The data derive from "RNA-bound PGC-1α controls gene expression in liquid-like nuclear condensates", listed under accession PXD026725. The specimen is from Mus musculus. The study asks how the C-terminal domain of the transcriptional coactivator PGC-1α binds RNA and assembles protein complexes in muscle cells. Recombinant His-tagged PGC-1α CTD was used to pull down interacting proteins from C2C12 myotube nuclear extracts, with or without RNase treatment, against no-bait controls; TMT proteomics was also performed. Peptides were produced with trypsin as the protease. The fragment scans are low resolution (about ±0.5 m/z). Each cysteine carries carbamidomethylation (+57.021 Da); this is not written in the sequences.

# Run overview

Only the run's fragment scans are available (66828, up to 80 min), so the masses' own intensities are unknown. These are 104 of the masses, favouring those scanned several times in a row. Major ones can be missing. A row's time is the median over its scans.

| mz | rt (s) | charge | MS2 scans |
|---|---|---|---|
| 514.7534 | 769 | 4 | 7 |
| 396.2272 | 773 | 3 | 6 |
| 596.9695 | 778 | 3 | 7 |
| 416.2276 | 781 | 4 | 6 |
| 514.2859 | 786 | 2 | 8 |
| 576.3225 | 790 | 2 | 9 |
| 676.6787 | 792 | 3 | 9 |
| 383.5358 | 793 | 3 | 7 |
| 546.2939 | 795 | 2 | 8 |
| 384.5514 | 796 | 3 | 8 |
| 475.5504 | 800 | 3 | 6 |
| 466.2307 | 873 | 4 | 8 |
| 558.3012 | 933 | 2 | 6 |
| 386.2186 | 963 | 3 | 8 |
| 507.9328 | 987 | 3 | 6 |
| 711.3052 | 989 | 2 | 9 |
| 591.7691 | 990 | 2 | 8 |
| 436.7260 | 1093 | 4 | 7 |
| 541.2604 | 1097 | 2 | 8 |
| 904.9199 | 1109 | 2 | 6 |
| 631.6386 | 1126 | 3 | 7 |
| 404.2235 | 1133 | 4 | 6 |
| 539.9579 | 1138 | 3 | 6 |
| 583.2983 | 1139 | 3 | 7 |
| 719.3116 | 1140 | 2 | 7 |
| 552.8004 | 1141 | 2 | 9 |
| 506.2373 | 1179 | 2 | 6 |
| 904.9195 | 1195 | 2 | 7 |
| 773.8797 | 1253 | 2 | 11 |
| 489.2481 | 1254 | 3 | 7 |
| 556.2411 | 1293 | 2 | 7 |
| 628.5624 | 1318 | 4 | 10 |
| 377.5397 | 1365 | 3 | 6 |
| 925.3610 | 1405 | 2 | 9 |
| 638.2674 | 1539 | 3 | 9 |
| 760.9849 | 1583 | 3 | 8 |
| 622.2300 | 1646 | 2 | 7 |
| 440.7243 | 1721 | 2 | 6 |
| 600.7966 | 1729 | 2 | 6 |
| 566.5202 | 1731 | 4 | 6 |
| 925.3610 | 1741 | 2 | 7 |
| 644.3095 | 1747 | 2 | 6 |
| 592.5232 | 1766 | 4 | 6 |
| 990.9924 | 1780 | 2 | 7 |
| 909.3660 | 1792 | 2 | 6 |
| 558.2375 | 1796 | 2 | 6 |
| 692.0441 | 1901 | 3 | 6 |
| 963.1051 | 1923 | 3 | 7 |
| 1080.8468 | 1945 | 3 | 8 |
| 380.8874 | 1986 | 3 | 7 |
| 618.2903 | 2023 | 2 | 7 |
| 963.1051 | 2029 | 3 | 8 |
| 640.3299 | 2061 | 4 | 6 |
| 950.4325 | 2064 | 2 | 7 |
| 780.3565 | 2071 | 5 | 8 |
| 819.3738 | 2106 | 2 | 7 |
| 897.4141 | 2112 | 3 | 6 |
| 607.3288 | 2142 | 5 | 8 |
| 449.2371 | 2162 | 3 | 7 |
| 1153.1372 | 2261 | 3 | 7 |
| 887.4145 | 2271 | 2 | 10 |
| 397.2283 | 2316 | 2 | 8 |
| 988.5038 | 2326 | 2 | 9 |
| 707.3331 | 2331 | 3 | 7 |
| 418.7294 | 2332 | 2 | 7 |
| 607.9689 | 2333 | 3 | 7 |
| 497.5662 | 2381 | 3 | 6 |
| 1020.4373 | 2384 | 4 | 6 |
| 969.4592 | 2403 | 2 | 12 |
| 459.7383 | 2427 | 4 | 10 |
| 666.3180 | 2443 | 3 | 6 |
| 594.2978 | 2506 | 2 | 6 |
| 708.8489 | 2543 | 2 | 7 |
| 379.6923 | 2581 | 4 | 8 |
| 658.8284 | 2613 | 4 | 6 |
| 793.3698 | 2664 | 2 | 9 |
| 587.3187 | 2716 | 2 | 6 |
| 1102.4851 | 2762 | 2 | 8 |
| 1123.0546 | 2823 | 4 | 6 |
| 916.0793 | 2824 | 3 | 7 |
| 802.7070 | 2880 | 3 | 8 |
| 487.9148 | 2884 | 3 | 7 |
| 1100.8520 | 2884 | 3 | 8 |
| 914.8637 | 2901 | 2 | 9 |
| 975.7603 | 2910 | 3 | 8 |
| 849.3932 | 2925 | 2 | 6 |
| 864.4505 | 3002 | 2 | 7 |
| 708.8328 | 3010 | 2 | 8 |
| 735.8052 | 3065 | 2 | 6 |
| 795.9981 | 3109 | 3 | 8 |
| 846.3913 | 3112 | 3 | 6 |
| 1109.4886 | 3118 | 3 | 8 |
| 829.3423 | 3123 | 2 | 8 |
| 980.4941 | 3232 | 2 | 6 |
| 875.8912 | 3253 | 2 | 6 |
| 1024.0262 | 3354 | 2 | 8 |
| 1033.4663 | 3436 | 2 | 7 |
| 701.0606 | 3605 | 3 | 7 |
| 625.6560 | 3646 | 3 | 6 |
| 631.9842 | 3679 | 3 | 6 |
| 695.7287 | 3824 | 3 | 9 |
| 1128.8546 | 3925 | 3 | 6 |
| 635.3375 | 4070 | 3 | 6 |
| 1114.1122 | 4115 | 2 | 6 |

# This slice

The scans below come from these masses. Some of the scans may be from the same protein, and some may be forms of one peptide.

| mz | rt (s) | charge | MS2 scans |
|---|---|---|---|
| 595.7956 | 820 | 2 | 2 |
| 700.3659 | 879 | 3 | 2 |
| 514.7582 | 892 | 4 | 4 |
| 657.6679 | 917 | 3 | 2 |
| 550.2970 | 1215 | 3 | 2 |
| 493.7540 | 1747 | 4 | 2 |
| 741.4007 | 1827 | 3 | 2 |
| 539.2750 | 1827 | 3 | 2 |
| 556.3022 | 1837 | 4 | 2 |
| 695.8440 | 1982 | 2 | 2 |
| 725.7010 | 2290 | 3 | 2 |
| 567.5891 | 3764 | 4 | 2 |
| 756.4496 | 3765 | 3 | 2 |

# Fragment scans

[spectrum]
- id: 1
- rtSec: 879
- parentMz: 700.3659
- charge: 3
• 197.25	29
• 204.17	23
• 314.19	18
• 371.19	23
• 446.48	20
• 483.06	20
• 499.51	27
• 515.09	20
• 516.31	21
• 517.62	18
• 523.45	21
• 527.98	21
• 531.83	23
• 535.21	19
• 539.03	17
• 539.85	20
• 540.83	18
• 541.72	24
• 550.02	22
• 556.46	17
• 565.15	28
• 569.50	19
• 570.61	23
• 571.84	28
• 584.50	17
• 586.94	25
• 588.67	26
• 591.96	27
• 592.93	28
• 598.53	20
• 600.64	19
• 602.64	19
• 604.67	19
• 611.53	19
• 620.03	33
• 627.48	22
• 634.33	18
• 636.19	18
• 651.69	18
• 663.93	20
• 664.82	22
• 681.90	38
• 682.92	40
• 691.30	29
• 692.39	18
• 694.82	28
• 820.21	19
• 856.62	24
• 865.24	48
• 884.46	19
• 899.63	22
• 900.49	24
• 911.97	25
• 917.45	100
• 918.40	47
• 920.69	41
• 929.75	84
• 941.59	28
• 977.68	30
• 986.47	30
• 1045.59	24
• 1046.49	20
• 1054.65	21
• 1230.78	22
Peak identities:
204.17: y2+ +GK
634.33: y6+
691.30: y7+ +G
917.45: y9+ +PE
1045.59: y10+ +K
523.45: y10++
1230.78: y12+ +GK
865.24: y17++
929.75: y18++ +E
620.03: y18+++
986.47: y19++ +I
499.51: b5+
627.48: b6+ +Q
1054.65: b10+
527.98: b10++
591.96: b11++ +K
884.46: b17++
516.31: y5-NH3+
900.49: y9-NH3+
920.69: y18-H2O++
314.19: y3-H2O+ or b6++
371.19: b3+ or b7++
918.40: y9+ iso1
1046.49: y10+ iso1
Rank 1: KIEGAQNQGKKPEGTSNQGK
Estimated confidence: 0.99
Protein: Ribosome-binding protein 1 (Rrbp1, Q99PL5)

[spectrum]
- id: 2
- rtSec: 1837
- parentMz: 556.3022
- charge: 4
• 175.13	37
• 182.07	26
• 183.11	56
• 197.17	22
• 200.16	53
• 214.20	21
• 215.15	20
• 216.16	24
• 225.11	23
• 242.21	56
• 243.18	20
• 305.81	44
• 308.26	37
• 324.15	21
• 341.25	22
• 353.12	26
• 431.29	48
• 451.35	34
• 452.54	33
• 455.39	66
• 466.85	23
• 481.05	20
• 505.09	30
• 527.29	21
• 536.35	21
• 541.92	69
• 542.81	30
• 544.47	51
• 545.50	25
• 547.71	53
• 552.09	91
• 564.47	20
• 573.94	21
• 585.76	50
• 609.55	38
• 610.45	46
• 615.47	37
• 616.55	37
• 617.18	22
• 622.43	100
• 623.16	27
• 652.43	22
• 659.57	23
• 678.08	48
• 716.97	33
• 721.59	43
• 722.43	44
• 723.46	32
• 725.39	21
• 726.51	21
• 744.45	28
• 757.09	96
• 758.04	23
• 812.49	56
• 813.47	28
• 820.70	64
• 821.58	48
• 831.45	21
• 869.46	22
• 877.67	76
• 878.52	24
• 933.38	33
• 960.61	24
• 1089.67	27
Peak identities:
175.13: y1+ +R
431.29: y3+ +QK
216.16: y3++
544.47: y4+ +L
615.47: y5+ +A
744.45: y6+ +E
481.05: y8++ +SE
1089.67: y9+ +E
609.55: y10++ +K
678.08: y11++ +H
721.59: y12++ +S
757.09: y13++ +A
505.09: y13+++
547.71: y14+++ +Q
877.67: y15++ +L
341.25: b3+ +QVL
527.29: y4-NH3+
726.51: y6-H2O+
324.15: b3-NH3+
564.47: b5-H2O+
200.16: a2+
960.61: y8+ or b17++
552.09: precursor-H2O++++
Rank 1: QVLQLQASHKESEEALQKR
Estimated confidence: 0.99
Protein: Ribosome-binding protein 1 (Rrbp1, Q99PL5)

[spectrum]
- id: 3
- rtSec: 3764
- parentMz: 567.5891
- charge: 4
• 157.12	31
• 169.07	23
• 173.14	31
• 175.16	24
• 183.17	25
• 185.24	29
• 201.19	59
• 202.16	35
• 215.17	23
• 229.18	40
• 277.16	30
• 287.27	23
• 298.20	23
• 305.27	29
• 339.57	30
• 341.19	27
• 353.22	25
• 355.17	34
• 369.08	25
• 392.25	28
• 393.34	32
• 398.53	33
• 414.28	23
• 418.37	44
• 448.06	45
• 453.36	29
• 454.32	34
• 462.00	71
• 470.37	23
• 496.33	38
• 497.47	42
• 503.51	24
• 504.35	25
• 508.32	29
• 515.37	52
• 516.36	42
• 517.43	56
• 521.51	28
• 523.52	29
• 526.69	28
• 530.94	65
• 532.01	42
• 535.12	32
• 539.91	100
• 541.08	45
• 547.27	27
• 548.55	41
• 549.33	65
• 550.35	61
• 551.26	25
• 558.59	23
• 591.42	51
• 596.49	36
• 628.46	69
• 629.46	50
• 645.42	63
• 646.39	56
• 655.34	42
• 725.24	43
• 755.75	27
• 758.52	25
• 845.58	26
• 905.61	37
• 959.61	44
Peak identities:
305.27: y3+ +ASK
418.37: y4+ +L
517.43: y5+ +V
645.42: y6+ +Q
758.52: y7+ +I
845.58: y8+ +S
959.61: y9+ +N
462.00: b9++
755.75: b15++
504.35: b15+++
287.27: y3-H2O+
508.32: b5-H2O+
Rank 1: KVAKVEPAVSSIVNSIQVLASK
Estimated confidence: 0.99
Protein: Ribosome-binding protein 1 (Rrbp1, Q99PL5)

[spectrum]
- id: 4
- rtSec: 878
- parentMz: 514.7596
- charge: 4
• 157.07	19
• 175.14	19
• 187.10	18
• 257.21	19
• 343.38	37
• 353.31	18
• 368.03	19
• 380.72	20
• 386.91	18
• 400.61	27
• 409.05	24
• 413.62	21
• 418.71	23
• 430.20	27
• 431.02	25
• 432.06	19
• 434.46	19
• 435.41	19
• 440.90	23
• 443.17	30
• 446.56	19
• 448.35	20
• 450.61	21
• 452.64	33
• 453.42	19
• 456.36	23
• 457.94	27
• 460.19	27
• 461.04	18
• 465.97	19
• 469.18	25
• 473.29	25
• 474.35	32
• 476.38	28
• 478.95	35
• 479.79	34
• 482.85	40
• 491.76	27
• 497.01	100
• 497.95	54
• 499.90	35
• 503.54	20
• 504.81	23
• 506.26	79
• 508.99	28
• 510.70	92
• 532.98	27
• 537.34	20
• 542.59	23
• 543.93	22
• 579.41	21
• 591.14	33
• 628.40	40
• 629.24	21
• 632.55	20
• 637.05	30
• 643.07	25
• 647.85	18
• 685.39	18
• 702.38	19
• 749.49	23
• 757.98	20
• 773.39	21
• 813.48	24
Peak identities:
460.19: y4+
702.38: y6+ +NQ
773.39: y7+ +A
637.05: y12++
757.98: y14++ +NQ
591.14: y17+++ +GAQ
157.07: b2+ +GV
Rank 1: GVEGAQNQGKKGEANQNQAK
Estimated confidence: 0.99
Protein: Ribosome-binding protein 1 (Rrbp1, Q99PL5)

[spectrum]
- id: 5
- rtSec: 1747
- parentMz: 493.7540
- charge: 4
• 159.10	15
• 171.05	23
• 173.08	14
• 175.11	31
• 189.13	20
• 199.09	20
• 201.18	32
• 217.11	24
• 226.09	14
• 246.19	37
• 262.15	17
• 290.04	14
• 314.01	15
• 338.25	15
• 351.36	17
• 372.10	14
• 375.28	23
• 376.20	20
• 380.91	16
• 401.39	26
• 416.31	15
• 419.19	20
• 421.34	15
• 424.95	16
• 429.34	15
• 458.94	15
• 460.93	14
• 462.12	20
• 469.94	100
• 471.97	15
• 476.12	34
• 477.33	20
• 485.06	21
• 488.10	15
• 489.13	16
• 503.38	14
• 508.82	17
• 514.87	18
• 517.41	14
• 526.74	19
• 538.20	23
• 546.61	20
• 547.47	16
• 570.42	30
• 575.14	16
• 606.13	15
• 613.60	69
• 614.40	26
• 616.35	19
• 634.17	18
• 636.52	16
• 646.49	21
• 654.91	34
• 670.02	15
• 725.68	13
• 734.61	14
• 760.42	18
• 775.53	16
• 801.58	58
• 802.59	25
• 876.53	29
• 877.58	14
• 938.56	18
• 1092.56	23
Peak identities:
175.11: y1+ +R
246.19: y2+ +A
375.28: y3+ +E
503.38: y4+ +K
616.35: y5+ +L
801.58: y7+ +GQ
401.39: y7++
938.56: y8+ +H
469.94: y8++
526.74: y9++ +L
613.60: y11++ +SS
734.61: y13++ +EL
634.17: b5+
199.09: b2-NH3+
670.02: y12++ or b12-H2O++
802.59: y7+ iso1
Rank 1: SKCEELSSLHGQLKEAR
Estimated confidence: 0.99
Protein: Ribosome-binding protein 1 (Rrbp1, Q99PL5)

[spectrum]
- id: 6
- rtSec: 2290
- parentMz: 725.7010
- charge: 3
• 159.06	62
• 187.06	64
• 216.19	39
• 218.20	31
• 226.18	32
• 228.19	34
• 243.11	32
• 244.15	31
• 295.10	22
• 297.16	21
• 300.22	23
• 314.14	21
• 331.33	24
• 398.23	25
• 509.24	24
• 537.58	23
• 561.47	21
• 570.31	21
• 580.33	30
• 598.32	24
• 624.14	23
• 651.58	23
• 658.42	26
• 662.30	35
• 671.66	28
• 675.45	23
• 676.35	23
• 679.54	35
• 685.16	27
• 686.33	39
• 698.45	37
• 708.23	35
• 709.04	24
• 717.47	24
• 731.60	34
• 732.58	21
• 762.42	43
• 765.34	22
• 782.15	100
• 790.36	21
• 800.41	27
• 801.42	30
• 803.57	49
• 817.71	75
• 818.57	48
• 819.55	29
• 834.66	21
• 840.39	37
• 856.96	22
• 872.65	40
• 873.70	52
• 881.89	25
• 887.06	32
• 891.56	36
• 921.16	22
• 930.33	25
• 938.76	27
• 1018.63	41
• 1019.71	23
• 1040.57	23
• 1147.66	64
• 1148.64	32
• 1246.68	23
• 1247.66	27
Peak identities:
218.20: y2+ +AK
331.33: y3+ +L
561.47: y5+ +TE
675.45: y6+ +N
803.57: y7+ +Q
1018.63: y9+ +SK
1147.66: y10+ +E
1246.68: y11+ +V
624.14: y11++
731.60: y13++ +SQ
782.15: y14++ +T
817.71: y15++ +A
881.89: y16++ +Q
938.76: y17++ +N
187.06: b2+ +DA
300.22: b3+ +L
801.42: b8+
658.42: y6-NH3+
570.31: b11-H2O++
159.06: a2+
1019.71: y9+ iso1
1148.64: y10+ iso1
Rank 1: DALNQATSQVESKQNTELAK
Estimated confidence: 0.99
Protein: Ribosome-binding protein 1 (Rrbp1, Q99PL5)

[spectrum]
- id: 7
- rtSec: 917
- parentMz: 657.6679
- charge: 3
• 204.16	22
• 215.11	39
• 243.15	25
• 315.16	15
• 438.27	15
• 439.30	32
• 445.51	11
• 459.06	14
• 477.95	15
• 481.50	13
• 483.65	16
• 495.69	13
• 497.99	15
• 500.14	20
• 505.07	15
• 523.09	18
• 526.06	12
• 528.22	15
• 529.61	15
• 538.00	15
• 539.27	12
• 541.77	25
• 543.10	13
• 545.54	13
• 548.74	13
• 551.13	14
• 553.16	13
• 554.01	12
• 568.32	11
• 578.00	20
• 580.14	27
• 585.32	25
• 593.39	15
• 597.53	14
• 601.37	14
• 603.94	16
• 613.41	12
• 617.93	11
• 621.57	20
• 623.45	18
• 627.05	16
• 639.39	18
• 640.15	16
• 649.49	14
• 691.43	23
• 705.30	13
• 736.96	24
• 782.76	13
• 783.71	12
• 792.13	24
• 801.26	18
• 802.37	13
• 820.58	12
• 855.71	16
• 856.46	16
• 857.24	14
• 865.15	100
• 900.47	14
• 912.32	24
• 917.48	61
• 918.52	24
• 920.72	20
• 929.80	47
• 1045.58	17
Relative to scan 1, this peptide measures about 128.09 Da lighter. Shared peaks include scan 1's y2+, y7+, y9+, y10+, y17++ and y18++. Moved by the same mass, divided by the ion's charge: scan 1's b17++ to 820.58 (b16++ here).
Peak identities:
204.16: y2+ +GK
691.43: y7+
917.48: y9+ +PE
1045.58: y10+ +K
736.96: y14++
865.15: y17++ +GAQ
929.80: y18++ +E
243.15: b2+ +IE
613.41: b6+
820.58: b16++
315.16: y3-NH3+
215.11: a2+
585.32: a6+
918.52: y9+ iso1
Rank 1: IEGAQNQGKKPEGTSNQGK
Estimated confidence: 0.99
Protein: Ribosome-binding protein 1 (Rrbp1, Q99PL5)

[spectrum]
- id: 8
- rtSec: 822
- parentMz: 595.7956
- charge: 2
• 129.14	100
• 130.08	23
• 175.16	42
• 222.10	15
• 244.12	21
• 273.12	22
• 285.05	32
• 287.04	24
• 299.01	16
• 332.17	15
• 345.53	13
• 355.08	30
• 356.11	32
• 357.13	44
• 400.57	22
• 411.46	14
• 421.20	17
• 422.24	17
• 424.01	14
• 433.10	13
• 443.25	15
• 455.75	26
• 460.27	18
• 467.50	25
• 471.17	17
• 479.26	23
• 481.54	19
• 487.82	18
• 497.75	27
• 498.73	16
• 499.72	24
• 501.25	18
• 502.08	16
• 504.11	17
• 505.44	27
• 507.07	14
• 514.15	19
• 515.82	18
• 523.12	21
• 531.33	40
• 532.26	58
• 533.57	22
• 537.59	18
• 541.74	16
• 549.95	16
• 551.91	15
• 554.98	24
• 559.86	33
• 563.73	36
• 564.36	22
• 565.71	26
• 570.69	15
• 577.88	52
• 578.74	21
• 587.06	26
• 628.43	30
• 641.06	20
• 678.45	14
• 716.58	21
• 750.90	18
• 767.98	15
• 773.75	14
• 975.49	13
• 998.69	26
Peak identities:
332.17: y3+ +GQK
460.27: y4+ +Q
531.33: y5+ +A
628.43: y6+ +P
424.01: y8++ +M[+15.9949]A
975.49: y9+ +E
129.14: y1-H2O+
443.25: y4-NH3+
587.06: precursor-H2O++
Rank 1: KSEM[+15.9949]APAQGQK
Estimated confidence: 0.99
Protein: Ribosome-binding protein 1 (Rrbp1, Q99PL5)

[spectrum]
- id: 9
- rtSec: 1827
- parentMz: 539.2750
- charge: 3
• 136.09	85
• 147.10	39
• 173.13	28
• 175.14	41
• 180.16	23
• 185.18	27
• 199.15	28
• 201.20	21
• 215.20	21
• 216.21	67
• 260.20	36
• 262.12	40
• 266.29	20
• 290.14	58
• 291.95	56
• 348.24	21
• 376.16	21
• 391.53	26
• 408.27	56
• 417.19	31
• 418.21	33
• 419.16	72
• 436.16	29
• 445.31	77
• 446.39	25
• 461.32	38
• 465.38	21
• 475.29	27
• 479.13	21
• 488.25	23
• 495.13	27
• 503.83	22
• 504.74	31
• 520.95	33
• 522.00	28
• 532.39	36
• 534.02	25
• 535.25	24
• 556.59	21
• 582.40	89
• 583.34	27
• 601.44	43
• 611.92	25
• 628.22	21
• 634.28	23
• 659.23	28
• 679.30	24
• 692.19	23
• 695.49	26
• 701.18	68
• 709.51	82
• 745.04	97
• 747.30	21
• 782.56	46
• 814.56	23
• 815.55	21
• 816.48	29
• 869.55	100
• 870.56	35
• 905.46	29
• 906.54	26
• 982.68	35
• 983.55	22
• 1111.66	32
Against scan 5, the neutral mass is about 356.18 Da lighter. Recurring here: scan 5's b5+. Moved by the same mass, divided by the ion's charge: scan 5's y4+ to 147.10 (y1+ here), y5+ to 260.20 (y2+ here), y7+ to 445.31 (y4+ here), y8+ to 582.40 (y5+ here), y8++ to 291.95 (y5++ here).
Peak identities:
147.10: y1+ +K
260.20: y2+ +L
445.31: y4+ +GQ
582.40: y5+ +H
291.95: y5++
695.49: y6+ +L
782.56: y7+ +S
869.55: y8+ +S
982.68: y9+ +L
1111.66: y10+ +E
556.59: y10++
701.18: y12++ +CE
216.21: b2+ +SK
376.16: b3+ +C
634.28: b5+ +EE
747.30: b6+ +L
461.32: b8++ +SS
679.30: b12++
611.92: y11-H2O++
199.15: b2-NH3+
488.25: b4-NH3+
348.24: a3+ or y6++
391.53: b10+++ or y7++
446.39: y4+ iso1
583.34: y5+ iso1
870.56: y8+ iso1
983.55: y9+ iso1
Rank 1: SKCEELSSLHGQLK
Estimated confidence: 0.99
Protein: Ribosome-binding protein 1 (Rrbp1, Q99PL5)

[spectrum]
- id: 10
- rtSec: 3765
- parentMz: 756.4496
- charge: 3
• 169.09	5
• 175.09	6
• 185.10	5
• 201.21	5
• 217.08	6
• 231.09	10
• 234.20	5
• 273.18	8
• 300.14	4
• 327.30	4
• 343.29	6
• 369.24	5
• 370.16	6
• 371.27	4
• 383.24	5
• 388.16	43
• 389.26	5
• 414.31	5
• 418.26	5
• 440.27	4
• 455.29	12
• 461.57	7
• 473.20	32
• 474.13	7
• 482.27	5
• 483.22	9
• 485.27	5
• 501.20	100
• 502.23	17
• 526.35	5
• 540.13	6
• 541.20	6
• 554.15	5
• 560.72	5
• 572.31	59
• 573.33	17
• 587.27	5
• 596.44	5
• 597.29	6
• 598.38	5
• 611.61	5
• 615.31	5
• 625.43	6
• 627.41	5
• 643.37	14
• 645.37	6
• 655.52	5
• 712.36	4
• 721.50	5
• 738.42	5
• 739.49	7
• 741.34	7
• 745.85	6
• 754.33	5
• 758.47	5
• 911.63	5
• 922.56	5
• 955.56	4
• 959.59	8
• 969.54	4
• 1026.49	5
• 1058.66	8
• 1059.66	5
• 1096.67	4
Same neutral mass as scan 3, in a different charge state and at about the same time. Recurring here: scan 3's y4+, y6+ and y9+.
Peak identities:
234.20: y2+ +SK
418.26: y4+ +LA
645.37: y6+ +QV
959.59: y9+ +NSI
1058.66: y10+ +V
526.35: b5+
655.52: b6+ +E
922.56: b9+ +PAV
1096.67: b11+ +SS
1059.66: y10+ iso1
Rank 1: KVAKVEPAVSSIVNSIQVLASK
Estimated confidence: 0.90
Protein: Ribosome-binding protein 1 (Rrbp1, Q99PL5)

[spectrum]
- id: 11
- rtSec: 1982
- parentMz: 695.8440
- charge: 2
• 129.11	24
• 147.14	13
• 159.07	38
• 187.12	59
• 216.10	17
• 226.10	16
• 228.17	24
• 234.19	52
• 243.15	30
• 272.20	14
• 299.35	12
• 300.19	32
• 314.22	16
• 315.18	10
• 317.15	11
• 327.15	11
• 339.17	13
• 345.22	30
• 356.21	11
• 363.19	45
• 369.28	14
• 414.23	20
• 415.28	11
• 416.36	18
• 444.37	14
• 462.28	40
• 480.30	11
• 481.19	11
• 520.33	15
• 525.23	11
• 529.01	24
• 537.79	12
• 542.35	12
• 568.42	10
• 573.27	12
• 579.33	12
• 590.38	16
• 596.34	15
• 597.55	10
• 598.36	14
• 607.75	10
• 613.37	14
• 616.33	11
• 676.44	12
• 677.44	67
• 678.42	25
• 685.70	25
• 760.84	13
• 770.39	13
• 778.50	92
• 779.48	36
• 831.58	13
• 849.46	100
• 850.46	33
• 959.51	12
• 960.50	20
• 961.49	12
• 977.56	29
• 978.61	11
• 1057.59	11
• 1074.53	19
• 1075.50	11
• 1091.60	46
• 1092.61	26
Compared with scan 6, the neutral mass is about 784.41 Da lighter. Shared peaks include scan 6's b2+ and b3+. Moved by the same mass, divided by the ion's charge: that scan's y9+ to 234.19 (y2+ here), y10+ to 363.19 (y3+ here), y11+ to 462.28 (y4+ here), y13++ to 339.17 (y6++ here).
Peak identities:
147.14: y1+ +K
234.19: y2+ +S
363.19: y3+ +E
462.28: y4+ +V
590.38: y5+ +Q
677.44: y6+ +S
339.17: y6++
778.50: y7+ +T
849.46: y8+ +A
977.56: y9+ +Q
1091.60: y10+ +N
187.12: b2+ +DA
300.19: b3+ +L
414.23: b4+ +N
542.35: b5+ +Q
613.37: b6+ +A
129.11: y1-H2O+
345.22: y3-H2O+
959.51: y9-H2O+
960.50: y9-NH3+
1074.53: y10-NH3+
525.23: b5-NH3+
596.34: b6-NH3+
159.07: a2+
272.20: a3+
678.42: y6+ iso1
779.48: y7+ iso1
850.46: y8+ iso1
961.49: y9-NH3+ iso1
978.61: y9+ iso1
1075.50: y10-NH3+ iso1
1092.61: y10+ iso1
Rank 1: DALNQATSQVESK
Estimated confidence: 0.99
Protein: Ribosome-binding protein 1 (Rrbp1, Q99PL5)

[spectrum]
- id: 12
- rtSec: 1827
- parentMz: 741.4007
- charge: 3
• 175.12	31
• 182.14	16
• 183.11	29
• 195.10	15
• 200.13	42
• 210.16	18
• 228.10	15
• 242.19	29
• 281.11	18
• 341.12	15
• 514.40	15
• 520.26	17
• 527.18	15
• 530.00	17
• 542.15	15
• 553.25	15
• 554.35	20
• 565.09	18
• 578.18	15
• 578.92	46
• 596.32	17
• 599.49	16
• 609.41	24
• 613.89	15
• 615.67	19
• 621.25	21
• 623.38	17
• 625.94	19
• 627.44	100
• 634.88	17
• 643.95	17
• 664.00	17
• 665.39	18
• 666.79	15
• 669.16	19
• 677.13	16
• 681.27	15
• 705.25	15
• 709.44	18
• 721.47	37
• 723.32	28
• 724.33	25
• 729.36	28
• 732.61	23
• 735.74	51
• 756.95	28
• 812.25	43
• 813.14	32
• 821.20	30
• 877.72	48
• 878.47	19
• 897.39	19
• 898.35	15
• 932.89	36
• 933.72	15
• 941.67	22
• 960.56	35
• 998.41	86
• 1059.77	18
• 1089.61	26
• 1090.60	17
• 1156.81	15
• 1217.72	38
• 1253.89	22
The same neutral mass as scan 2, at another charge and at about the same time. The peaks in common include scan 2's b3+, y1+, y5+, y9+, y10++, y12++, y13++ and y15++.
Peak identities:
175.12: y1+ +R
615.67: y5+
960.56: y8+ +SEE
1089.61: y9+ +E
1217.72: y10+ +K
609.41: y10++
721.47: y12++ +SH
756.95: y13++ +A
821.20: y14++ +Q
877.72: y15++ +L
941.67: y16++ +Q
998.41: y17++ +L
228.10: b2+ +QV
341.12: b3+ +L
210.16: b2-H2O+
200.13: a2+
735.74: precursor-H2O+++
1090.60: y9+ iso1
Rank 1: QVLQLQASHKESEEALQKR
Estimated confidence: 0.99
Protein: Ribosome-binding protein 1 (Rrbp1, Q99PL5)

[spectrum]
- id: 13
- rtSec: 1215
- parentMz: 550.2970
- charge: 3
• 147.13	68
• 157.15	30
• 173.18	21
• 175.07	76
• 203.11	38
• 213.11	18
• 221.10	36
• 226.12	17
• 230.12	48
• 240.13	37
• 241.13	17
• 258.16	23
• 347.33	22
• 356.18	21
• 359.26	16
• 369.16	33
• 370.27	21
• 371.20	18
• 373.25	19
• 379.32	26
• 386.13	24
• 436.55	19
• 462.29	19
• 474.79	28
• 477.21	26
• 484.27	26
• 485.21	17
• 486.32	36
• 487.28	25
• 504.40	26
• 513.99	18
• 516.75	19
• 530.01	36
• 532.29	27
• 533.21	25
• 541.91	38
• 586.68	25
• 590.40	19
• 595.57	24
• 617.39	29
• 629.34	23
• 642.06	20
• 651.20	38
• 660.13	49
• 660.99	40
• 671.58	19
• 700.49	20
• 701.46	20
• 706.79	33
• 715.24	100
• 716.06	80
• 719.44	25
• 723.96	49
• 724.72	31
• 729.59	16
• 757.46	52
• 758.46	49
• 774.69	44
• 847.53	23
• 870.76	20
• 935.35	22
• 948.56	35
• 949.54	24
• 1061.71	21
Peak identities:
147.13: y1+ +K
347.33: y3+ +TV
462.29: y4+ +D
590.40: y5+ +K
719.44: y6+ +E
847.53: y7+ +K
948.56: y8+ +T
474.79: y8++
1061.71: y9+ +L
595.57: y10++ +Q
660.13: y11++ +E
723.96: y12++ +Q
774.69: y13++ +T
516.75: y13+++
203.11: b2+ +TT
175.07: a2+
949.54: y8+ iso1
Rank 1: TTQEQLTKEKDTVK
Estimated confidence: 0.99
Protein: Ribosome-binding protein 1 (Rrbp1, Q99PL5)

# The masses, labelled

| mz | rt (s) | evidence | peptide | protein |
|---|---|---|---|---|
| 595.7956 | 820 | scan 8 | KSEM[+15.9949]APAQGQK | Rrbp1 |
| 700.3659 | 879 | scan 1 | KIEGAQNQGKKPEGTSNQGK | Rrbp1 |
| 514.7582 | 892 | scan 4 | GVEGAQNQGKKGEANQNQAK | Rrbp1 |
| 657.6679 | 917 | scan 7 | IEGAQNQGKKPEGTSNQGK | Rrbp1 |
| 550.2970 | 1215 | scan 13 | TTQEQLTKEKDTVK | Rrbp1 |
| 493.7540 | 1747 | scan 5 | SKCEELSSLHGQLKEAR | Rrbp1 |
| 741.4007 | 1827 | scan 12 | QVLQLQASHKESEEALQKR | Rrbp1 |
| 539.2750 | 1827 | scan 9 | SKCEELSSLHGQLK | Rrbp1 |
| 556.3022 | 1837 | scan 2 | QVLQLQASHKESEEALQKR | Rrbp1 |
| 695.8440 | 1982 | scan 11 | DALNQATSQVESK | Rrbp1 |
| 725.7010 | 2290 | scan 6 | DALNQATSQVESKQNTELAK | Rrbp1 |
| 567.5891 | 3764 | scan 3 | KVAKVEPAVSSIVNSIQVLASK | Rrbp1 |
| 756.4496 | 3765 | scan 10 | KVAKVEPAVSSIVNSIQVLASK | Rrbp1 |

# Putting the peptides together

- Scans 1, 2, 3, 4, 5, 6, 7, 8, 9, 10, 11, 12 and 13: 11 peptides of Ribosome-binding protein 1 (Rrbp1, Q99PL5). These scans cover residues 145-166, 381-400, 431-450, 802-812, 1010-1029, 1068-1086, 1134-1150 and 1571-1584 of its 1605 residues.